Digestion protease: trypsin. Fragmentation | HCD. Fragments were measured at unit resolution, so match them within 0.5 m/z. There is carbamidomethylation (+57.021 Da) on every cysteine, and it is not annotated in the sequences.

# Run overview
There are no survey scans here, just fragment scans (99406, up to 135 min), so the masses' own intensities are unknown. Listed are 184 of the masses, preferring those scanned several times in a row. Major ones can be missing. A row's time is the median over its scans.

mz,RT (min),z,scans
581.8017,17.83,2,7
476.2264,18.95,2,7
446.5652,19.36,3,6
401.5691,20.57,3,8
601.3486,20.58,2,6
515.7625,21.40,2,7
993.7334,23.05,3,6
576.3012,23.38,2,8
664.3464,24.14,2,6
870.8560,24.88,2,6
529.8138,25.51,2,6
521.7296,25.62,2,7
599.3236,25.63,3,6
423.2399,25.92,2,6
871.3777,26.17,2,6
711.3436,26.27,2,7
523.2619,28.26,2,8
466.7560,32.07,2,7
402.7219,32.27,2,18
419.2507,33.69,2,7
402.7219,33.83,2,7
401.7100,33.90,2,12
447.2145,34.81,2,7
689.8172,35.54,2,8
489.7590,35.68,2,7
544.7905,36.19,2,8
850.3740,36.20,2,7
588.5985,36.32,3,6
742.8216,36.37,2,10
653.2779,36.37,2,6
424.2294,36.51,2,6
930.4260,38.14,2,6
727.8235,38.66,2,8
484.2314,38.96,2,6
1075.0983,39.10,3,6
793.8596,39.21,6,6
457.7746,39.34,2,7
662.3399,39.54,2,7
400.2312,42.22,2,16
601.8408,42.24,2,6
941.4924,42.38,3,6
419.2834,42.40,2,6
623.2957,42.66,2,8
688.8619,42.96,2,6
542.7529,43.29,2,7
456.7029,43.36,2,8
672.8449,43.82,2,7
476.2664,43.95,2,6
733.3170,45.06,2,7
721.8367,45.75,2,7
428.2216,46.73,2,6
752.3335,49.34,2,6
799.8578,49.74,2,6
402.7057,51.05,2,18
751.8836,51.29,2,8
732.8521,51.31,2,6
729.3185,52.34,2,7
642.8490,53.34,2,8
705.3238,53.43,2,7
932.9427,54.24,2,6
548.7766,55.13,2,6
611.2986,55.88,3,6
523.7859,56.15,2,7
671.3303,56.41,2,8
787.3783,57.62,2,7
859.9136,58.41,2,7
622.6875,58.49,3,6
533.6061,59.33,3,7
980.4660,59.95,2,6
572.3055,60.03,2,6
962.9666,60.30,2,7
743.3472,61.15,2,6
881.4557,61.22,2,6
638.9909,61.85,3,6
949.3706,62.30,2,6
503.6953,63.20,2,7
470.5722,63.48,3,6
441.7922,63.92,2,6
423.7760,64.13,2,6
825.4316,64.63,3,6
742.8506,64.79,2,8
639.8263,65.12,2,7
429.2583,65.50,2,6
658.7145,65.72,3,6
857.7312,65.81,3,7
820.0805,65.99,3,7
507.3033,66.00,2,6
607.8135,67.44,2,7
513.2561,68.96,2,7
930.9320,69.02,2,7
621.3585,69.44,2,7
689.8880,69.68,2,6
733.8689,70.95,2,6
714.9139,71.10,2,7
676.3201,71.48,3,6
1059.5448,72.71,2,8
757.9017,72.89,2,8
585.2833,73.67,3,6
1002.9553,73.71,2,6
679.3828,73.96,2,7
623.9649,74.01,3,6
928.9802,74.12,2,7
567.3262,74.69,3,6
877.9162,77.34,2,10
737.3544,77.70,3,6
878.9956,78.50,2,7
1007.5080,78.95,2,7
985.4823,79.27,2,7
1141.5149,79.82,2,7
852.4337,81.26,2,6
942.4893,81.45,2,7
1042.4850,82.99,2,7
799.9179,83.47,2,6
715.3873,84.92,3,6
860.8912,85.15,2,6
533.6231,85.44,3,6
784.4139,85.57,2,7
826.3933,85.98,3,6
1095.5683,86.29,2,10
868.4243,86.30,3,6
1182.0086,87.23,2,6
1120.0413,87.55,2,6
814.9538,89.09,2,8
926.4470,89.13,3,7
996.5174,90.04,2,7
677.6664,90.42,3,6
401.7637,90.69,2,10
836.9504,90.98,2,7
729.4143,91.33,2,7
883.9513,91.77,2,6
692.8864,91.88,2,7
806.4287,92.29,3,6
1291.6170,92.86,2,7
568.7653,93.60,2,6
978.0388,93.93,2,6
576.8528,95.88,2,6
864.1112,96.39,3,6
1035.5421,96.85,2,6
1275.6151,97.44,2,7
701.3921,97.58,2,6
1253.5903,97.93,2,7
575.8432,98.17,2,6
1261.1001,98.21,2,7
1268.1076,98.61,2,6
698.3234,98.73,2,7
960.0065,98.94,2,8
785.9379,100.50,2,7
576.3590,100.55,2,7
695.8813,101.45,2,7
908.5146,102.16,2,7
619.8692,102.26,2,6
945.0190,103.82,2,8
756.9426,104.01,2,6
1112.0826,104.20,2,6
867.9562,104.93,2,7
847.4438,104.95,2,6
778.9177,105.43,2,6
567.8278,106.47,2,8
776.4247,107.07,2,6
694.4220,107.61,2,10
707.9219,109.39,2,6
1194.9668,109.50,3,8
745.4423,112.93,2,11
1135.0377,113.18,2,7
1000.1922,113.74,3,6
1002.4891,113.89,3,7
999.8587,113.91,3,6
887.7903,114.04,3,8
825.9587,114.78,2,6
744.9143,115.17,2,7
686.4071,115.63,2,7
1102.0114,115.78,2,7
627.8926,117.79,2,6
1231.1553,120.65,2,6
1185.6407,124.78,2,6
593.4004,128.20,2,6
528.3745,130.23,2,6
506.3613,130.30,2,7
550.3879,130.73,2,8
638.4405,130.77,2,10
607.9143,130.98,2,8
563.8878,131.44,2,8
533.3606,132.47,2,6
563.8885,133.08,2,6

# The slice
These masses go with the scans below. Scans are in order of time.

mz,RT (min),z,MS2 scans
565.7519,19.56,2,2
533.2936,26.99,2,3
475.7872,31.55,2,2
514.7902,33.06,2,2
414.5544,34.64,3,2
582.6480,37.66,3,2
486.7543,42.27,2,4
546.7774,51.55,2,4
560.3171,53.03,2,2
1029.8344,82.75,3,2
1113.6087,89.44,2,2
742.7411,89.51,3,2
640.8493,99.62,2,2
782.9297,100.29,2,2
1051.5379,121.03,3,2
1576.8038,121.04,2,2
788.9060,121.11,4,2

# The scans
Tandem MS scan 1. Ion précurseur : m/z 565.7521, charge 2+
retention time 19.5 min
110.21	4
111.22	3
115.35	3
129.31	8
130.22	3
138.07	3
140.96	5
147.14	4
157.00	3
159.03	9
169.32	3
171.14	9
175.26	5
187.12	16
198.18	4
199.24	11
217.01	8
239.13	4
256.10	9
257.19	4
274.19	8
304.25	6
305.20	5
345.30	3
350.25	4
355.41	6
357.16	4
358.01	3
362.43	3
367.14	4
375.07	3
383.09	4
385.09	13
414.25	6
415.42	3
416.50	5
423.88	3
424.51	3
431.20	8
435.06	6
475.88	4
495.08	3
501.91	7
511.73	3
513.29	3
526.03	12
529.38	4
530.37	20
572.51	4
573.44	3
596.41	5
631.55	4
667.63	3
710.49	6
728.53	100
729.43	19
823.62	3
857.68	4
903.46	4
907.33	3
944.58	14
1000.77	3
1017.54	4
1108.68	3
Explained peaks: 159.03: a2, 175.26: y1, 187.12: b2, 256.10: b3-H2O, 274.19: b3, 304.25: y2, 385.09: b4-H2O, 513.29: y4-NH3, 530.37: y4, 710.49: y6-H2O, 728.53: y6, 729.43: y6 M+1, 944.58: y8
Peptide: GESEPTPEER
Confidence: 99%
Close rivals: none close

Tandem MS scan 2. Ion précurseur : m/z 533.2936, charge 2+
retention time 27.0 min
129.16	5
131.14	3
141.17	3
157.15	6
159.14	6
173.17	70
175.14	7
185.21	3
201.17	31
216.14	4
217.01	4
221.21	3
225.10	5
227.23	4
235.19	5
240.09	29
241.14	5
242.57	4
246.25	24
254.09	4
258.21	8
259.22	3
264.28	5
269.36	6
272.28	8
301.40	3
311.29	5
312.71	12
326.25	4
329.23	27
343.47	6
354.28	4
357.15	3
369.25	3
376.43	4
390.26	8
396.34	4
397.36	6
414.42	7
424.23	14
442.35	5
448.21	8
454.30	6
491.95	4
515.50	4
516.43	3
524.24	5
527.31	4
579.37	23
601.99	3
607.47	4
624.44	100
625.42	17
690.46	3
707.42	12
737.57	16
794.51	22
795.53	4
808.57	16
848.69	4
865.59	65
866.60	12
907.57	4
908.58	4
Explained peaks: 131.14: a2, 141.17: b2-H2O, 157.15: y1-H2O, 159.14: b2, 175.14: y1, 240.09: b3-H2O, 258.21: b3, 311.29: b4-H2O, 312.71: y6++, 329.23: b4, 369.25: y7++, 390.26: y4, 424.23: b5-H2O, 442.35: b5, 454.30: y9++, 527.31: y5, 624.44: y6, 625.42: y6 M+1, 737.57: y7, 808.57: y8, 907.57: y9
Peptide: GTVALPHGTGR
Confidence: 99%
Close rivals: none close

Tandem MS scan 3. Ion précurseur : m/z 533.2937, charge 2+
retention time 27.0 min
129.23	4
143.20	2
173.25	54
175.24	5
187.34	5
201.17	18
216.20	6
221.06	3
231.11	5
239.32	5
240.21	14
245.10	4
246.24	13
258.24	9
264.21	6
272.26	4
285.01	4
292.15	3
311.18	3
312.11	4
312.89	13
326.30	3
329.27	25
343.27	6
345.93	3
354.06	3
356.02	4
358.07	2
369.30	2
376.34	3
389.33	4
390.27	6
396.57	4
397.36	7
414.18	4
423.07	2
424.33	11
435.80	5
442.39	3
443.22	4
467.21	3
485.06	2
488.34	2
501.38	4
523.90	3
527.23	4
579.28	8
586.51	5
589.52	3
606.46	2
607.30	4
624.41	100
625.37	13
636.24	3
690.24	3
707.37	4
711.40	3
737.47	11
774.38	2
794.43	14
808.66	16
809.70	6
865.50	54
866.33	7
The same precursor as scan 2 and at about the same time. The peaks in common include that scan's b4, b5, y1, y4, y6, y6++, y7 and y8.
Explained peaks: 175.24: y1, 240.21: b3-H2O, 258.24: b3, 311.18: b4-H2O, 312.89: y6++, 329.27: b4, 390.27: y4, 424.33: b5-H2O, 442.39: b5, 606.46: y6-H2O, 624.41: y6, 625.37: y6 M+1, 737.47: y7, 808.66: y8, 809.70: y8 M+1
Peptide: GTVALPHGTGR
Confidence: 98%
Close rivals: none close

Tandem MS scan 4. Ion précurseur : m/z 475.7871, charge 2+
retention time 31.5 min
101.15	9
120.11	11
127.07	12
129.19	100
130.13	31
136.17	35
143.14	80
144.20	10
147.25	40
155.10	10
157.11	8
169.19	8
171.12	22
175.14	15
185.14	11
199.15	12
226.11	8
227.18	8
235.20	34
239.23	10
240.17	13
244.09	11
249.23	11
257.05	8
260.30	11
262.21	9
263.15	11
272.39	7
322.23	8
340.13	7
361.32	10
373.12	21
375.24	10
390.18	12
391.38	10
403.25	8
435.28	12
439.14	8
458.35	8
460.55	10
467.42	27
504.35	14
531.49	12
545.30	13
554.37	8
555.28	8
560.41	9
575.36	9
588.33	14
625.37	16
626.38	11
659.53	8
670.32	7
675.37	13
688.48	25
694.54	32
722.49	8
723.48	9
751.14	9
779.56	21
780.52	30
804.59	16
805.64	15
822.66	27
Explained peaks: 101.15: a1, 129.19: y1-H2O, 136.17: imm Y, 147.25: y1, 239.23: b2-H2O, 240.17: b2-NH3, 260.30: y2, 403.25: b3-NH3, 460.55: y4, 531.49: y5, 560.41: b5-H2O, 694.54: y6, 804.59: b7, 822.66: y7
Peptide: KQYASLLK
Confidence: 99%
Close rivals: none close

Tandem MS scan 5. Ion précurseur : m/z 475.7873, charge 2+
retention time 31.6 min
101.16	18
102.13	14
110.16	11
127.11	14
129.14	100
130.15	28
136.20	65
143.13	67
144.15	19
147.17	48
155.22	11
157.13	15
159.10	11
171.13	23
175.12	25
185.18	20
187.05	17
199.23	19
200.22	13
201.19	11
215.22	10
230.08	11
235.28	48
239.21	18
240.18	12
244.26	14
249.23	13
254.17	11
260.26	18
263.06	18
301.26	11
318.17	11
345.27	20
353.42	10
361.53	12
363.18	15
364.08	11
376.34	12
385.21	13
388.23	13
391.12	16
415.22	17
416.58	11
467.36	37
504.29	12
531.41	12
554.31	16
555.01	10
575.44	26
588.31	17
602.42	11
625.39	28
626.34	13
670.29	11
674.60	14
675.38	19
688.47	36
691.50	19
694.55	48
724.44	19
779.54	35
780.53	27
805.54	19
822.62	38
Same precursor as scan 4 and at about the same time. Shared peaks include that scan's y1, y2, y5, y6 and y7.
Explained peaks: 101.16: a1, 129.14: y1-H2O, 136.20: imm Y, 147.17: y1, 239.21: b2-H2O, 260.26: y2, 531.41: y5, 691.50: b6, 694.55: y6, 822.62: y7
Peptide: KQYASLLK
Confidence: 99%
Close rivals: none close

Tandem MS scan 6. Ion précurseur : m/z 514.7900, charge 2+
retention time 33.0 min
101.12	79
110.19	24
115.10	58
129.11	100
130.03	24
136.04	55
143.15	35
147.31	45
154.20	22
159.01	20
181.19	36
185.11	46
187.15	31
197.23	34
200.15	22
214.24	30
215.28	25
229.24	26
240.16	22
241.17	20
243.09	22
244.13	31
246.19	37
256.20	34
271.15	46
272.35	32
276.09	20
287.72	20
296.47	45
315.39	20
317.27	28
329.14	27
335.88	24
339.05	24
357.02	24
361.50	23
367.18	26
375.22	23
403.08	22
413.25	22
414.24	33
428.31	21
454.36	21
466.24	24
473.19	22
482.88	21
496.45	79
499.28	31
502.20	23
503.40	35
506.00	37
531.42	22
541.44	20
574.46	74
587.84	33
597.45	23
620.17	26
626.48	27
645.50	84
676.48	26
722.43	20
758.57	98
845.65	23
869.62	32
Explained peaks: no ion series assigned
Peptide: unassigned

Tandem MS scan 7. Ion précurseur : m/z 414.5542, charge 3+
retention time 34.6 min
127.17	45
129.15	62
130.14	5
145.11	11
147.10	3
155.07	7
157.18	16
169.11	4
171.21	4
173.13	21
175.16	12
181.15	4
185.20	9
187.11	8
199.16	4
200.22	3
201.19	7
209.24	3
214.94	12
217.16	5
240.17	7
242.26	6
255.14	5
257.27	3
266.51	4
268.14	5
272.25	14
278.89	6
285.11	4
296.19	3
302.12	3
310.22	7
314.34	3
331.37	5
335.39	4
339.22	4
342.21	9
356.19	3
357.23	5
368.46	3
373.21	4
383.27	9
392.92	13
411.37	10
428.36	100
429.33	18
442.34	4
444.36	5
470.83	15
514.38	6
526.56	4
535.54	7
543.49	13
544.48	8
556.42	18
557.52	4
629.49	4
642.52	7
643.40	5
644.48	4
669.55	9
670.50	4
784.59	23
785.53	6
Explained peaks: 145.11: a2, 155.07: b2-H2O, 157.18: y1-H2O, 173.13: b2, 175.16: y1, 214.94: y4++, 257.27: y2-NH3, 302.12: b3, 331.37: y3, 342.21: b4-NH3, 392.92: y7++, 411.37: y4-NH3, 428.36: y4, 429.33: y4 M+1, 442.34: y8++, 470.83: y9++, 535.54: y10++, 556.42: y5, 557.52: y5 M+1, 669.55: y6, 670.50: y6 M+1, 784.59: y7, 785.53: y7 M+1
Peptide: GDEGVDLKPGVR
Confidence: 99%
Close rivals: none close

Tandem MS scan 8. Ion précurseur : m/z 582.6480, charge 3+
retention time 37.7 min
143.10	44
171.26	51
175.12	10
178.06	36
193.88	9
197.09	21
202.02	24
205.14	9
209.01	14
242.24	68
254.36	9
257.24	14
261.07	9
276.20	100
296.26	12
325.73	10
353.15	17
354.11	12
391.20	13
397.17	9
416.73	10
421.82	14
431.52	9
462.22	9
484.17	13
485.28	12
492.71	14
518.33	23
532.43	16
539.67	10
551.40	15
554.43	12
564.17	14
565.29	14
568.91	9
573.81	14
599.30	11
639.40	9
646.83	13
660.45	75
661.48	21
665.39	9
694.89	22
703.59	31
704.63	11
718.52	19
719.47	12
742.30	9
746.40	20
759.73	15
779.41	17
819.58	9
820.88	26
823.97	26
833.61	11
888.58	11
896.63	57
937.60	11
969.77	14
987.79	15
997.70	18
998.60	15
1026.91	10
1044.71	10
Explained peaks: 143.10: a2, 171.26: b2, 175.12: y1, 242.24: b3, 276.20: y2, 391.20: y3, 462.22: y4, 646.83: y12++, 660.45: y6, 661.48: y6 M+1, 703.59: y13++, 759.73: y7, 823.97: y16++, 896.63: y8, 987.79: b10, 997.70: y9
Peptide: VAAVIGTHTHVPTADTR
Confidence: 99%
Close rivals: none close

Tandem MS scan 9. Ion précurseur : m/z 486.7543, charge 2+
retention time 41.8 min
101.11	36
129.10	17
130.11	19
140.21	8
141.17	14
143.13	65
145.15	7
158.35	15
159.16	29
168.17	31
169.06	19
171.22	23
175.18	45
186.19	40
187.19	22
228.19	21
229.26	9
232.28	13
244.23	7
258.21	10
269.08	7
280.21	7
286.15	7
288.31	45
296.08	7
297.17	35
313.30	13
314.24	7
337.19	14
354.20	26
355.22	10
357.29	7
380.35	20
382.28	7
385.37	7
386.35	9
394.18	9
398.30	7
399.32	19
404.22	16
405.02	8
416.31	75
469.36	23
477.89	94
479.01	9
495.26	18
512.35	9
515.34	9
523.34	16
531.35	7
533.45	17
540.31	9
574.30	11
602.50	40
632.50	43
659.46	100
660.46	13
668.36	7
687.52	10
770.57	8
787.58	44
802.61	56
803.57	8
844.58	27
Explained peaks: 101.11: a1, 159.16: imm W, 168.17: b2-H2O, 175.18: y1, 186.19: b2, 286.15: a3, 288.31: y2, 296.08: b3-H2O, 297.17: b3-NH3, 314.24: b3, 354.20: b4-NH3, 398.30: y3-H2O, 399.32: y3-NH3, 416.31: y3, 477.89: p-H2O++, 540.31: b5-NH3, 602.50: y4, 659.46: y5, 660.46: y5 M+1, 668.36: b6-NH3, 787.58: y6, 844.58: y7
Peptide: QGQGWQLR
Confidence: 99%
Close rivals: none close

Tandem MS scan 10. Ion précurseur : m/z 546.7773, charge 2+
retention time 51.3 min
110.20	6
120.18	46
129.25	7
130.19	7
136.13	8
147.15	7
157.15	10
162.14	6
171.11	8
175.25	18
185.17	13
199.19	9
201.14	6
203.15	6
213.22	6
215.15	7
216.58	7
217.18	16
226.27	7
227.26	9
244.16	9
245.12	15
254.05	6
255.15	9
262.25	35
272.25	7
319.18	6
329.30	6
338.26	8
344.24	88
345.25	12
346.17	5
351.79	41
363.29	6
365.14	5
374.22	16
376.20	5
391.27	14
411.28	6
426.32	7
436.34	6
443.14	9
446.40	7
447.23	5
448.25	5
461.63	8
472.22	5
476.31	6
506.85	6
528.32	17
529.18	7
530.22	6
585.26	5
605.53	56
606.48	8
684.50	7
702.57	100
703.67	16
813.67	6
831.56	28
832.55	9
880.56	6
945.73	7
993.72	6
Explained peaks: 136.13: imm Y, 157.15: y1-H2O, 175.25: y1, 244.16: b2-H2O, 245.12: b2-NH3, 262.25: b2, 338.26: y2, 351.79: y6++, 363.29: a3, 374.22: b3-NH3, 391.27: b3, 585.26: b5, 605.53: y5, 606.48: y5 M+1, 684.50: y6-H2O, 702.57: y6, 703.67: y6 M+1, 831.56: y7, 832.55: y7 M+1, 945.73: y8
Peptide: FNEPPGIYR
Confidence: 99%
Close rivals: none close

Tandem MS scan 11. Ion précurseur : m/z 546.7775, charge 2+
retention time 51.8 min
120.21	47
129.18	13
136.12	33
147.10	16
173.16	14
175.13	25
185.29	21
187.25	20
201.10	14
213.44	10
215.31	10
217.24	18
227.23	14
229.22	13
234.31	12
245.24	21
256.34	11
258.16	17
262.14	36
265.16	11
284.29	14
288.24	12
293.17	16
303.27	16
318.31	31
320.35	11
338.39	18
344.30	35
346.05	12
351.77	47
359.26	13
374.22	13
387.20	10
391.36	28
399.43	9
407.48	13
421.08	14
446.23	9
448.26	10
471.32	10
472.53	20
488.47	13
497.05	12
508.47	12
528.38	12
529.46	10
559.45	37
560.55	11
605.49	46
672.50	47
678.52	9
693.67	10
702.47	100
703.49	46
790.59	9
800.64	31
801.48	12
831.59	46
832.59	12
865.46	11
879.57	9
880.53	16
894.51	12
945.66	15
Same precursor as scan 10. The peaks in common include that scan's b3, y1, y2, y5, y6, y6++, y7 and y8.
Explained peaks: 136.12: imm Y, 175.13: y1, 234.31: a2, 245.24: b2-NH3, 262.14: b2, 303.27: y5++, 320.35: y2-H2O, 338.39: y2, 351.77: y6++, 374.22: b3-NH3, 391.36: b3, 471.32: b4-NH3, 488.47: b4, 508.47: y4, 605.49: y5, 702.47: y6, 703.49: y6 M+1, 831.59: y7, 832.59: y7 M+1, 945.66: y8
Peptide: FNEPPGIYR
Confidence: 99%
Close rivals: none close

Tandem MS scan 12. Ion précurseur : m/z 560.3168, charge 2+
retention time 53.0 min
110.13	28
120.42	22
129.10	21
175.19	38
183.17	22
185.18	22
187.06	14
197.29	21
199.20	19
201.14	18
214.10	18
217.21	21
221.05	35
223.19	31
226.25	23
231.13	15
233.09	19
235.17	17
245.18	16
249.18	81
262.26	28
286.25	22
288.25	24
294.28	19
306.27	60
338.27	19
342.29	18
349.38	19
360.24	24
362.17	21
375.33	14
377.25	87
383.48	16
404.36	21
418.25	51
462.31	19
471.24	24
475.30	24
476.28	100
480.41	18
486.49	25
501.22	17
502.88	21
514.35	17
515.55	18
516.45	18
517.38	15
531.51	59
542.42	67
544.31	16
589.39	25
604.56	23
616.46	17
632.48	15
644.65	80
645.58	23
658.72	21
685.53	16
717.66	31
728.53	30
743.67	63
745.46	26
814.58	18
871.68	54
Explained peaks: 110.13: imm H, 175.19: y1, 221.05: a2, 231.13: b2-H2O, 245.18: y2-NH3, 249.18: b2, 262.26: y2, 288.25: b3-H2O, 306.27: b3, 360.24: b4-NH3, 377.25: b4, 418.25: y4, 476.28: b5, 514.35: y5-NH3, 531.51: y5, 589.39: b6, 644.65: y6, 645.58: y6 M+1, 743.67: y7, 814.58: y8, 871.68: y9
Peptide: [Gln->pyro-Glu]-QHGAVILGVSR
Confidence: 99%
Close rivals: none close

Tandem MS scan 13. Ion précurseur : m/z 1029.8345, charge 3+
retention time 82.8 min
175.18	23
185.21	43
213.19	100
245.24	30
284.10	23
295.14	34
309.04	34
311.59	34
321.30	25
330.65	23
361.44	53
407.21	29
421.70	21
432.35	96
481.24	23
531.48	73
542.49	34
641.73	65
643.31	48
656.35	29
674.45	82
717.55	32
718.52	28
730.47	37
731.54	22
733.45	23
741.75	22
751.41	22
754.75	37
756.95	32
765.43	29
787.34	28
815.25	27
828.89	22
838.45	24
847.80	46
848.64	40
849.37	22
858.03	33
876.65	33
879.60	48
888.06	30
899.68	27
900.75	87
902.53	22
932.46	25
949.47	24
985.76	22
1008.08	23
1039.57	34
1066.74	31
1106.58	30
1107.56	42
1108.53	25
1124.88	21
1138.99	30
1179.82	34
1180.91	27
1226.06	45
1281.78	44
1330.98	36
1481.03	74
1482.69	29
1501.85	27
Explained peaks: 175.18: y1, 185.21: b2, 641.73: b13++, 656.35: y6-H2O, 674.45: y6, 730.47: y13++, 815.25: b16++, 876.65: y8, 932.46: b18++, 1039.57: y9, 1106.58: b21++, 1281.78: b13
Peptide: LADPSKPTTAANNYIAAYSVYSDPSDTVR
Confidence: 90%
Close rivals: none close

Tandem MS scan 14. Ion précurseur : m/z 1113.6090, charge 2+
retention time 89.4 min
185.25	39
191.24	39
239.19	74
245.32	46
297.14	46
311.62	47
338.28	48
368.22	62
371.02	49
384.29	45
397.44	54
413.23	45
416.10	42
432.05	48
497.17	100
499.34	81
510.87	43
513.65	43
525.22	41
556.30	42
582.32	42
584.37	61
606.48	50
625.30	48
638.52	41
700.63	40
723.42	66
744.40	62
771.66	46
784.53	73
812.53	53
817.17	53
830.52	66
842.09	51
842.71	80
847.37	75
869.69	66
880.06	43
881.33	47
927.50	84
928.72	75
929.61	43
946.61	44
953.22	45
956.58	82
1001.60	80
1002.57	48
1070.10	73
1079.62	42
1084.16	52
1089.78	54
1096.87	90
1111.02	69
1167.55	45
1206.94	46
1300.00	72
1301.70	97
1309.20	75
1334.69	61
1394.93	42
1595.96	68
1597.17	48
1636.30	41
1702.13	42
Explained peaks: 830.52: y8, 927.50: b9, 1300.00: y13
Peptide: VSEQAVGQQVLGSLNAGQTVIK
Confidence: 60%
Close rivals: none close

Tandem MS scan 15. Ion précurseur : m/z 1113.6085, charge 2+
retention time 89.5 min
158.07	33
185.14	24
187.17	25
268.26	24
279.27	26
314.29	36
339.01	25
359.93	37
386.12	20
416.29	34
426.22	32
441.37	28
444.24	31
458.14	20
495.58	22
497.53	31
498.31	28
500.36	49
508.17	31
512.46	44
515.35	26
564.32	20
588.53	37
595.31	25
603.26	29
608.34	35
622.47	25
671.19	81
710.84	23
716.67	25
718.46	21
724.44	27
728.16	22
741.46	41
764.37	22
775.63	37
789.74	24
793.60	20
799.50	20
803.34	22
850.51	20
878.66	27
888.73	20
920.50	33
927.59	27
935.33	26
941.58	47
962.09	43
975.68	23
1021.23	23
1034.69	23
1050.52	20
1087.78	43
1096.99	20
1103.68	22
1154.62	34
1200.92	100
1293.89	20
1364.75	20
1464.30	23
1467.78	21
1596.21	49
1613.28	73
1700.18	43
Explained peaks: 187.17: b2, 416.29: a4, 426.22: b4-H2O, 444.24: b4, 497.53: b5-H2O, 515.35: b5, 588.53: y5, 671.19: b7, 716.67: y7, 799.50: b8, 927.59: b9, 1087.78: y11, 1200.92: y12, 1613.28: y16
Peptide: VSEQAVGQQVLGSLNAGQTVIK
Confidence: 99%
Close rivals: none close

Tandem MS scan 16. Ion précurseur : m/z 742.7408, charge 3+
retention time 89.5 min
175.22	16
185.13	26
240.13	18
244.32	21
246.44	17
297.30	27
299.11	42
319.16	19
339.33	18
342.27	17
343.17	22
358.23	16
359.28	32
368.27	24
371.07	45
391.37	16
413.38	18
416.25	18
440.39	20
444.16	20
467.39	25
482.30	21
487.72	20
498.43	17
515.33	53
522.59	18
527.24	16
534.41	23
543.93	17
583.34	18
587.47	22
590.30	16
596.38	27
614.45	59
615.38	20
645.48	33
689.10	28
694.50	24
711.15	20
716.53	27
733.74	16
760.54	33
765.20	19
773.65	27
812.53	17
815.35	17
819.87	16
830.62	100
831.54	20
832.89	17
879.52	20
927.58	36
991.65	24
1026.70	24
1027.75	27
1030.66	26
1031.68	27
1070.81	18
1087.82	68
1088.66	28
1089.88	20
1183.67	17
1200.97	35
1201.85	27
The same neutral mass as scan 15, in a different charge state and at about the same time. The peaks in common include scan 15's b5, b9, y7, y11 and y12.
Explained peaks: 359.28: y3, 515.33: b5, 596.38: b6-H2O, 614.45: b6, 615.38: b6 M+1, 645.48: y6, 716.53: y7, 812.53: y8-H2O, 830.62: y8, 831.54: y8 M+1, 927.58: b9, 1026.70: b10, 1030.66: y10, 1031.68: b21-H2O++, 1087.82: y11, 1088.66: y11 M+1, 1200.97: y12, 1201.85: y12 M+1
Peptide: VSEQAVGQQVLGSLNAGQTVIK
Confidence: 99%
Close rivals: none close

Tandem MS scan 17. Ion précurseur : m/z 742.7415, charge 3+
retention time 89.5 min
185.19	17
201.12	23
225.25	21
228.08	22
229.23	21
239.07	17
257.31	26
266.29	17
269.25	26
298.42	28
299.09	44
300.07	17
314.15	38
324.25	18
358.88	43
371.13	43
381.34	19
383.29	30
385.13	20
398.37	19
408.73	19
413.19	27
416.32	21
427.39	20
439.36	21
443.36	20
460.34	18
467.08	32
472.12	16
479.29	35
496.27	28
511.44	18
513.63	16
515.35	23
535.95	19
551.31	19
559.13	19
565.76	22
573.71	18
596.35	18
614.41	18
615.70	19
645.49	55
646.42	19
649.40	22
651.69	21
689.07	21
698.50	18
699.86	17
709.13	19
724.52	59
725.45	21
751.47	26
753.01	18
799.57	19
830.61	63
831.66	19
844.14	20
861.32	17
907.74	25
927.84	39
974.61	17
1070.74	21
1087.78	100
The same neutral mass as scan 15, in a different charge state and at about the same time. The peaks in common include that scan's b5, b8 and y11.
Explained peaks: 358.88: y7++, 443.36: y4-NH3, 460.34: y4, 515.35: b5, 614.41: b6, 645.49: y6, 646.42: y6 M+1, 698.50: y7-H2O, 799.57: b8, 830.61: y8, 831.66: y8 M+1, 1087.78: y11
Peptide: VSEQAVGQQVLGSLNAGQTVIK
Confidence: 90%
Close rivals: none close

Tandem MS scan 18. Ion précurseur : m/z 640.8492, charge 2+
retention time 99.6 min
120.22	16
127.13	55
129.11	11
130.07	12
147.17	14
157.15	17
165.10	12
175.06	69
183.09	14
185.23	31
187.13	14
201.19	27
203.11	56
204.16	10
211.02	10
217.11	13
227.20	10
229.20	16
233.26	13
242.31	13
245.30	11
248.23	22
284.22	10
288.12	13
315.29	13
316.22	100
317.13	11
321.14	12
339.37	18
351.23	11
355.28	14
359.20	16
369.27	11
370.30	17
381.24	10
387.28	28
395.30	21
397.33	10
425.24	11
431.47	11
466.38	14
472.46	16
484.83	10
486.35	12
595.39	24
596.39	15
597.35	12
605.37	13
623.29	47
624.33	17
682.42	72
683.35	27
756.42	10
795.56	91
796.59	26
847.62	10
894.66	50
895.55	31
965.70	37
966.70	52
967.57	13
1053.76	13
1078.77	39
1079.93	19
Explained peaks: 120.22: imm F, 129.11: y1-H2O, 147.17: y1, 175.06: a2, 185.23: b2-H2O, 203.11: b2, 248.23: y2, 316.22: b3, 359.20: a4, 369.27: b4-H2O, 387.28: b4, 395.30: y3, 466.38: y4, 486.35: b5, 595.39: y5, 605.37: y11++, 682.42: y6, 683.35: y6 M+1, 795.56: y7, 796.59: y7 M+1, 894.66: y8, 895.55: y8 M+1, 965.70: y9, 1078.77: y10, 1079.93: y10 M+1
Peptide: AMLAVLSEAFTK
Confidence: 99%
Close rivals: none close

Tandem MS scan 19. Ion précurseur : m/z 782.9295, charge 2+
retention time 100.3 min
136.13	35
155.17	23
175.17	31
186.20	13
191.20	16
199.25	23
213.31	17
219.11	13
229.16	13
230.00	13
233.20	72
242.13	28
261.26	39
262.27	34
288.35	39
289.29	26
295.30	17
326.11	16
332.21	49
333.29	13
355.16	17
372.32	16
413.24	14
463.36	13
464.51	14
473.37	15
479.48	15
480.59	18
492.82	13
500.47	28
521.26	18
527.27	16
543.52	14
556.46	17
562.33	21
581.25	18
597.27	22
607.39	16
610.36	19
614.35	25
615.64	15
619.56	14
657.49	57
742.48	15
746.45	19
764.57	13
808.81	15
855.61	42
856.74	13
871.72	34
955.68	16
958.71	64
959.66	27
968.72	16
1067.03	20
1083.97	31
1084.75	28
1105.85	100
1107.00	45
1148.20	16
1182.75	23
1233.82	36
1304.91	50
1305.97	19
Explained peaks: 175.17: y1, 233.20: a2, 261.26: b2, 289.29: y2, 332.21: b3, 473.37: y4, 607.39: b5, 657.49: y6, 871.72: y8, 958.71: y9, 959.66: y9 M+1, 1105.85: y10, 1107.00: y10 M+1, 1233.82: y11, 1304.91: y12, 1305.97: y12 M+1
Peptide: M[Oxidation]IAQFSTIIAAINR
Confidence: 99%
Close rivals: none close

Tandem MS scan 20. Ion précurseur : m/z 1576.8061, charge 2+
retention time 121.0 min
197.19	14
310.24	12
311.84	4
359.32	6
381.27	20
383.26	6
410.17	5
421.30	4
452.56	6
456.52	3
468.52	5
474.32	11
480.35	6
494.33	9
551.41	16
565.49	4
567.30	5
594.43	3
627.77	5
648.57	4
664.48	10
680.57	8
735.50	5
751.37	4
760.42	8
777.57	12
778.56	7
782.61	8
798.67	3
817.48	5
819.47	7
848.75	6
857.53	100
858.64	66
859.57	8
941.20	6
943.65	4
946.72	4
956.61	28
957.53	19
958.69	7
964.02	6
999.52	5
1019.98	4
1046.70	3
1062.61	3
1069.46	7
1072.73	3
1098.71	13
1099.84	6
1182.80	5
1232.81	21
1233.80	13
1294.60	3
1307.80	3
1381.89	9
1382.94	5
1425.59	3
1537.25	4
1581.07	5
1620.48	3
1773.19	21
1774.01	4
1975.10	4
Explained peaks: 359.32: y3, 381.27: b4, 474.32: y4, 480.35: b5, 565.49: a6, 664.48: b7, 760.42: y7, 777.57: b8, 778.56: b8 M+1, 848.75: b9, 857.53: y8, 858.64: y8 M+1, 956.61: y9, 957.53: y9 M+1, 1046.70: b11-H2O, 1232.81: y11, 1233.80: y11 M+1, 1381.89: b14, 1382.94: b14 M+1
Peptide: LGIPVIALADTDSDPDVIDYIVPGNDDAIR
Confidence: 98%
Close rivals: none close

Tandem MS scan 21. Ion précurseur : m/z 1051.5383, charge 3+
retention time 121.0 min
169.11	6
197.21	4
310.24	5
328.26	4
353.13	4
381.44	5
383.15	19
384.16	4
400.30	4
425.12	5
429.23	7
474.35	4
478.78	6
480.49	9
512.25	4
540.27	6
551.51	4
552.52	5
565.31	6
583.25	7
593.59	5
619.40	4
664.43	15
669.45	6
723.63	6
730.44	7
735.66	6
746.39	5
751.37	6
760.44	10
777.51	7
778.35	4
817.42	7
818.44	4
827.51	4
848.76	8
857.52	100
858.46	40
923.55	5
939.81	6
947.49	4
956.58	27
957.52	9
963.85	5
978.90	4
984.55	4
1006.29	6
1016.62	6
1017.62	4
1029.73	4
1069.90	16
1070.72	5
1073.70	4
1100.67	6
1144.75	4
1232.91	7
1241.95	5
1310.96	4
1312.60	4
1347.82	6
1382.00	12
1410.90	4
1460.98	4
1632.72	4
Same neutral mass as scan 20, at another charge and at about the same time. Recurring here: scan 20's b8, b9, b14, y4, y7, y8, y9 and y11.
Explained peaks: 381.44: b4, 474.35: y4, 480.49: b5, 593.59: b6, 664.43: b7, 760.44: y7, 777.51: b8, 778.35: b8 M+1, 848.76: b9, 857.52: y8, 858.46: y8 M+1, 956.58: y9, 957.52: y9 M+1, 963.85: b10, 1069.90: y10, 1070.72: y10 M+1, 1232.91: y11, 1347.82: y12, 1382.00: b14
Peptide: LGIPVIALADTDSDPDVIDYIVPGNDDAIR
Confidence: 99%
Close rivals: none close

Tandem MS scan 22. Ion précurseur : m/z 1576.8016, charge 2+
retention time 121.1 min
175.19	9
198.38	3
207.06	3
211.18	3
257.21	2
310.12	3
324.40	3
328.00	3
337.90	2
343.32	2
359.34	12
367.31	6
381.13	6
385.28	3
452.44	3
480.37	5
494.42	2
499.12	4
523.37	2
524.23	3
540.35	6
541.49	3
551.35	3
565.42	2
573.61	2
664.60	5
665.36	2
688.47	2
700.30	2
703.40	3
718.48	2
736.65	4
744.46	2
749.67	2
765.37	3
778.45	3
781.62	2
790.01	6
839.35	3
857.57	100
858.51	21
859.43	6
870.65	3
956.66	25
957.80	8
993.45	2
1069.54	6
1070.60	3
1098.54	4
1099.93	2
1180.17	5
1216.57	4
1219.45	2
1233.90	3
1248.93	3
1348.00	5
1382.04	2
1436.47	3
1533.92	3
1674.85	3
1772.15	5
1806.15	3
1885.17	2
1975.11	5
The same neutral mass as scan 21, at another charge and at about the same time. Recurring here: scan 21's b5, b7, y8, y9, y10 and y12.
Explained peaks: 175.19: y1, 359.34: y3, 452.44: a5, 480.37: b5, 565.42: a6, 664.60: b7, 703.40: y6, 749.67: a8, 857.57: y8, 858.51: y8 M+1, 956.66: y9, 957.80: y9 M+1, 1069.54: y10, 1070.60: y10 M+1, 1248.93: b13-H2O, 1348.00: y12, 1772.15: y16, 1806.15: b18
Peptide: LGIPVIALADTDSDPDVIDYIVPGNDDAIR
Confidence: 90%
Close rivals: none close

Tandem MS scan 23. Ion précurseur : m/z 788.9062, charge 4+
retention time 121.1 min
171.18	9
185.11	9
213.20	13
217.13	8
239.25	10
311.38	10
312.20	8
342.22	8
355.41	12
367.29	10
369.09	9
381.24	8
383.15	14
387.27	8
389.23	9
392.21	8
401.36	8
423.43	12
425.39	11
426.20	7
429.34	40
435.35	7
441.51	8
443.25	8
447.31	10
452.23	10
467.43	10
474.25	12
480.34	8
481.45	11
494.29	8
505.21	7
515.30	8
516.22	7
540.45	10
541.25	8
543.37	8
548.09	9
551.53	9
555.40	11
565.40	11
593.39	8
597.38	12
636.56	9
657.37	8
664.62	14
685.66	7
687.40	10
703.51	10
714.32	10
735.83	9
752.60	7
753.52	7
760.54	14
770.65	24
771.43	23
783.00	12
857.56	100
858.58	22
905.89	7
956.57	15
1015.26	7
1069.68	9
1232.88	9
The same neutral mass as scan 20, in a different charge state and at about the same time. Recurring here: scan 20's b4, b5, b7, y4, y7, y8, y9 and y11.
Explained peaks: 171.18: b2, 381.24: b4, 429.34: y8++, 474.25: y4, 480.34: b5, 593.39: b6, 636.56: a7, 664.62: b7, 703.51: y6, 760.54: y7, 857.56: y8, 858.58: y8 M+1, 956.57: y9, 1069.68: y10, 1232.88: y11
Peptide: LGIPVIALADTDSDPDVIDYIVPGNDDAIR
Confidence: 90%
Close rivals: none close

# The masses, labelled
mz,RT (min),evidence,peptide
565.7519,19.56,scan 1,GESEPTPEER
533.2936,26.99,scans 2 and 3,GTVALPHGTGR
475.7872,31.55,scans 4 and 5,KQYASLLK
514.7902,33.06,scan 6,no label
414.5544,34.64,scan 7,GDEGVDLKPGVR
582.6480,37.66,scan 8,VAAVIGTHTHVPTADTR
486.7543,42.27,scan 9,QGQGWQLR
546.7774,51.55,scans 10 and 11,FNEPPGIYR
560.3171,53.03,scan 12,[Gln->pyro-Glu]-QHGAVILGVSR
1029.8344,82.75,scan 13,LADPSKPTTAANNYIAAYSVYSDPSDTVR
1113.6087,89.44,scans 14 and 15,VSEQAVGQQVLGSLNAGQTVIK
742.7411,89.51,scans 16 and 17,VSEQAVGQQVLGSLNAGQTVIK
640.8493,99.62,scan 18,AMLAVLSEAFTK
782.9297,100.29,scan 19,M[Oxidation]IAQFSTIIAAINR
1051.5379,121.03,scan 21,LGIPVIALADTDSDPDVIDYIVPGNDDAIR
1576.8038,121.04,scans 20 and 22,LGIPVIALADTDSDPDVIDYIVPGNDDAIR
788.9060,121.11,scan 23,LGIPVIALADTDSDPDVIDYIVPGNDDAIR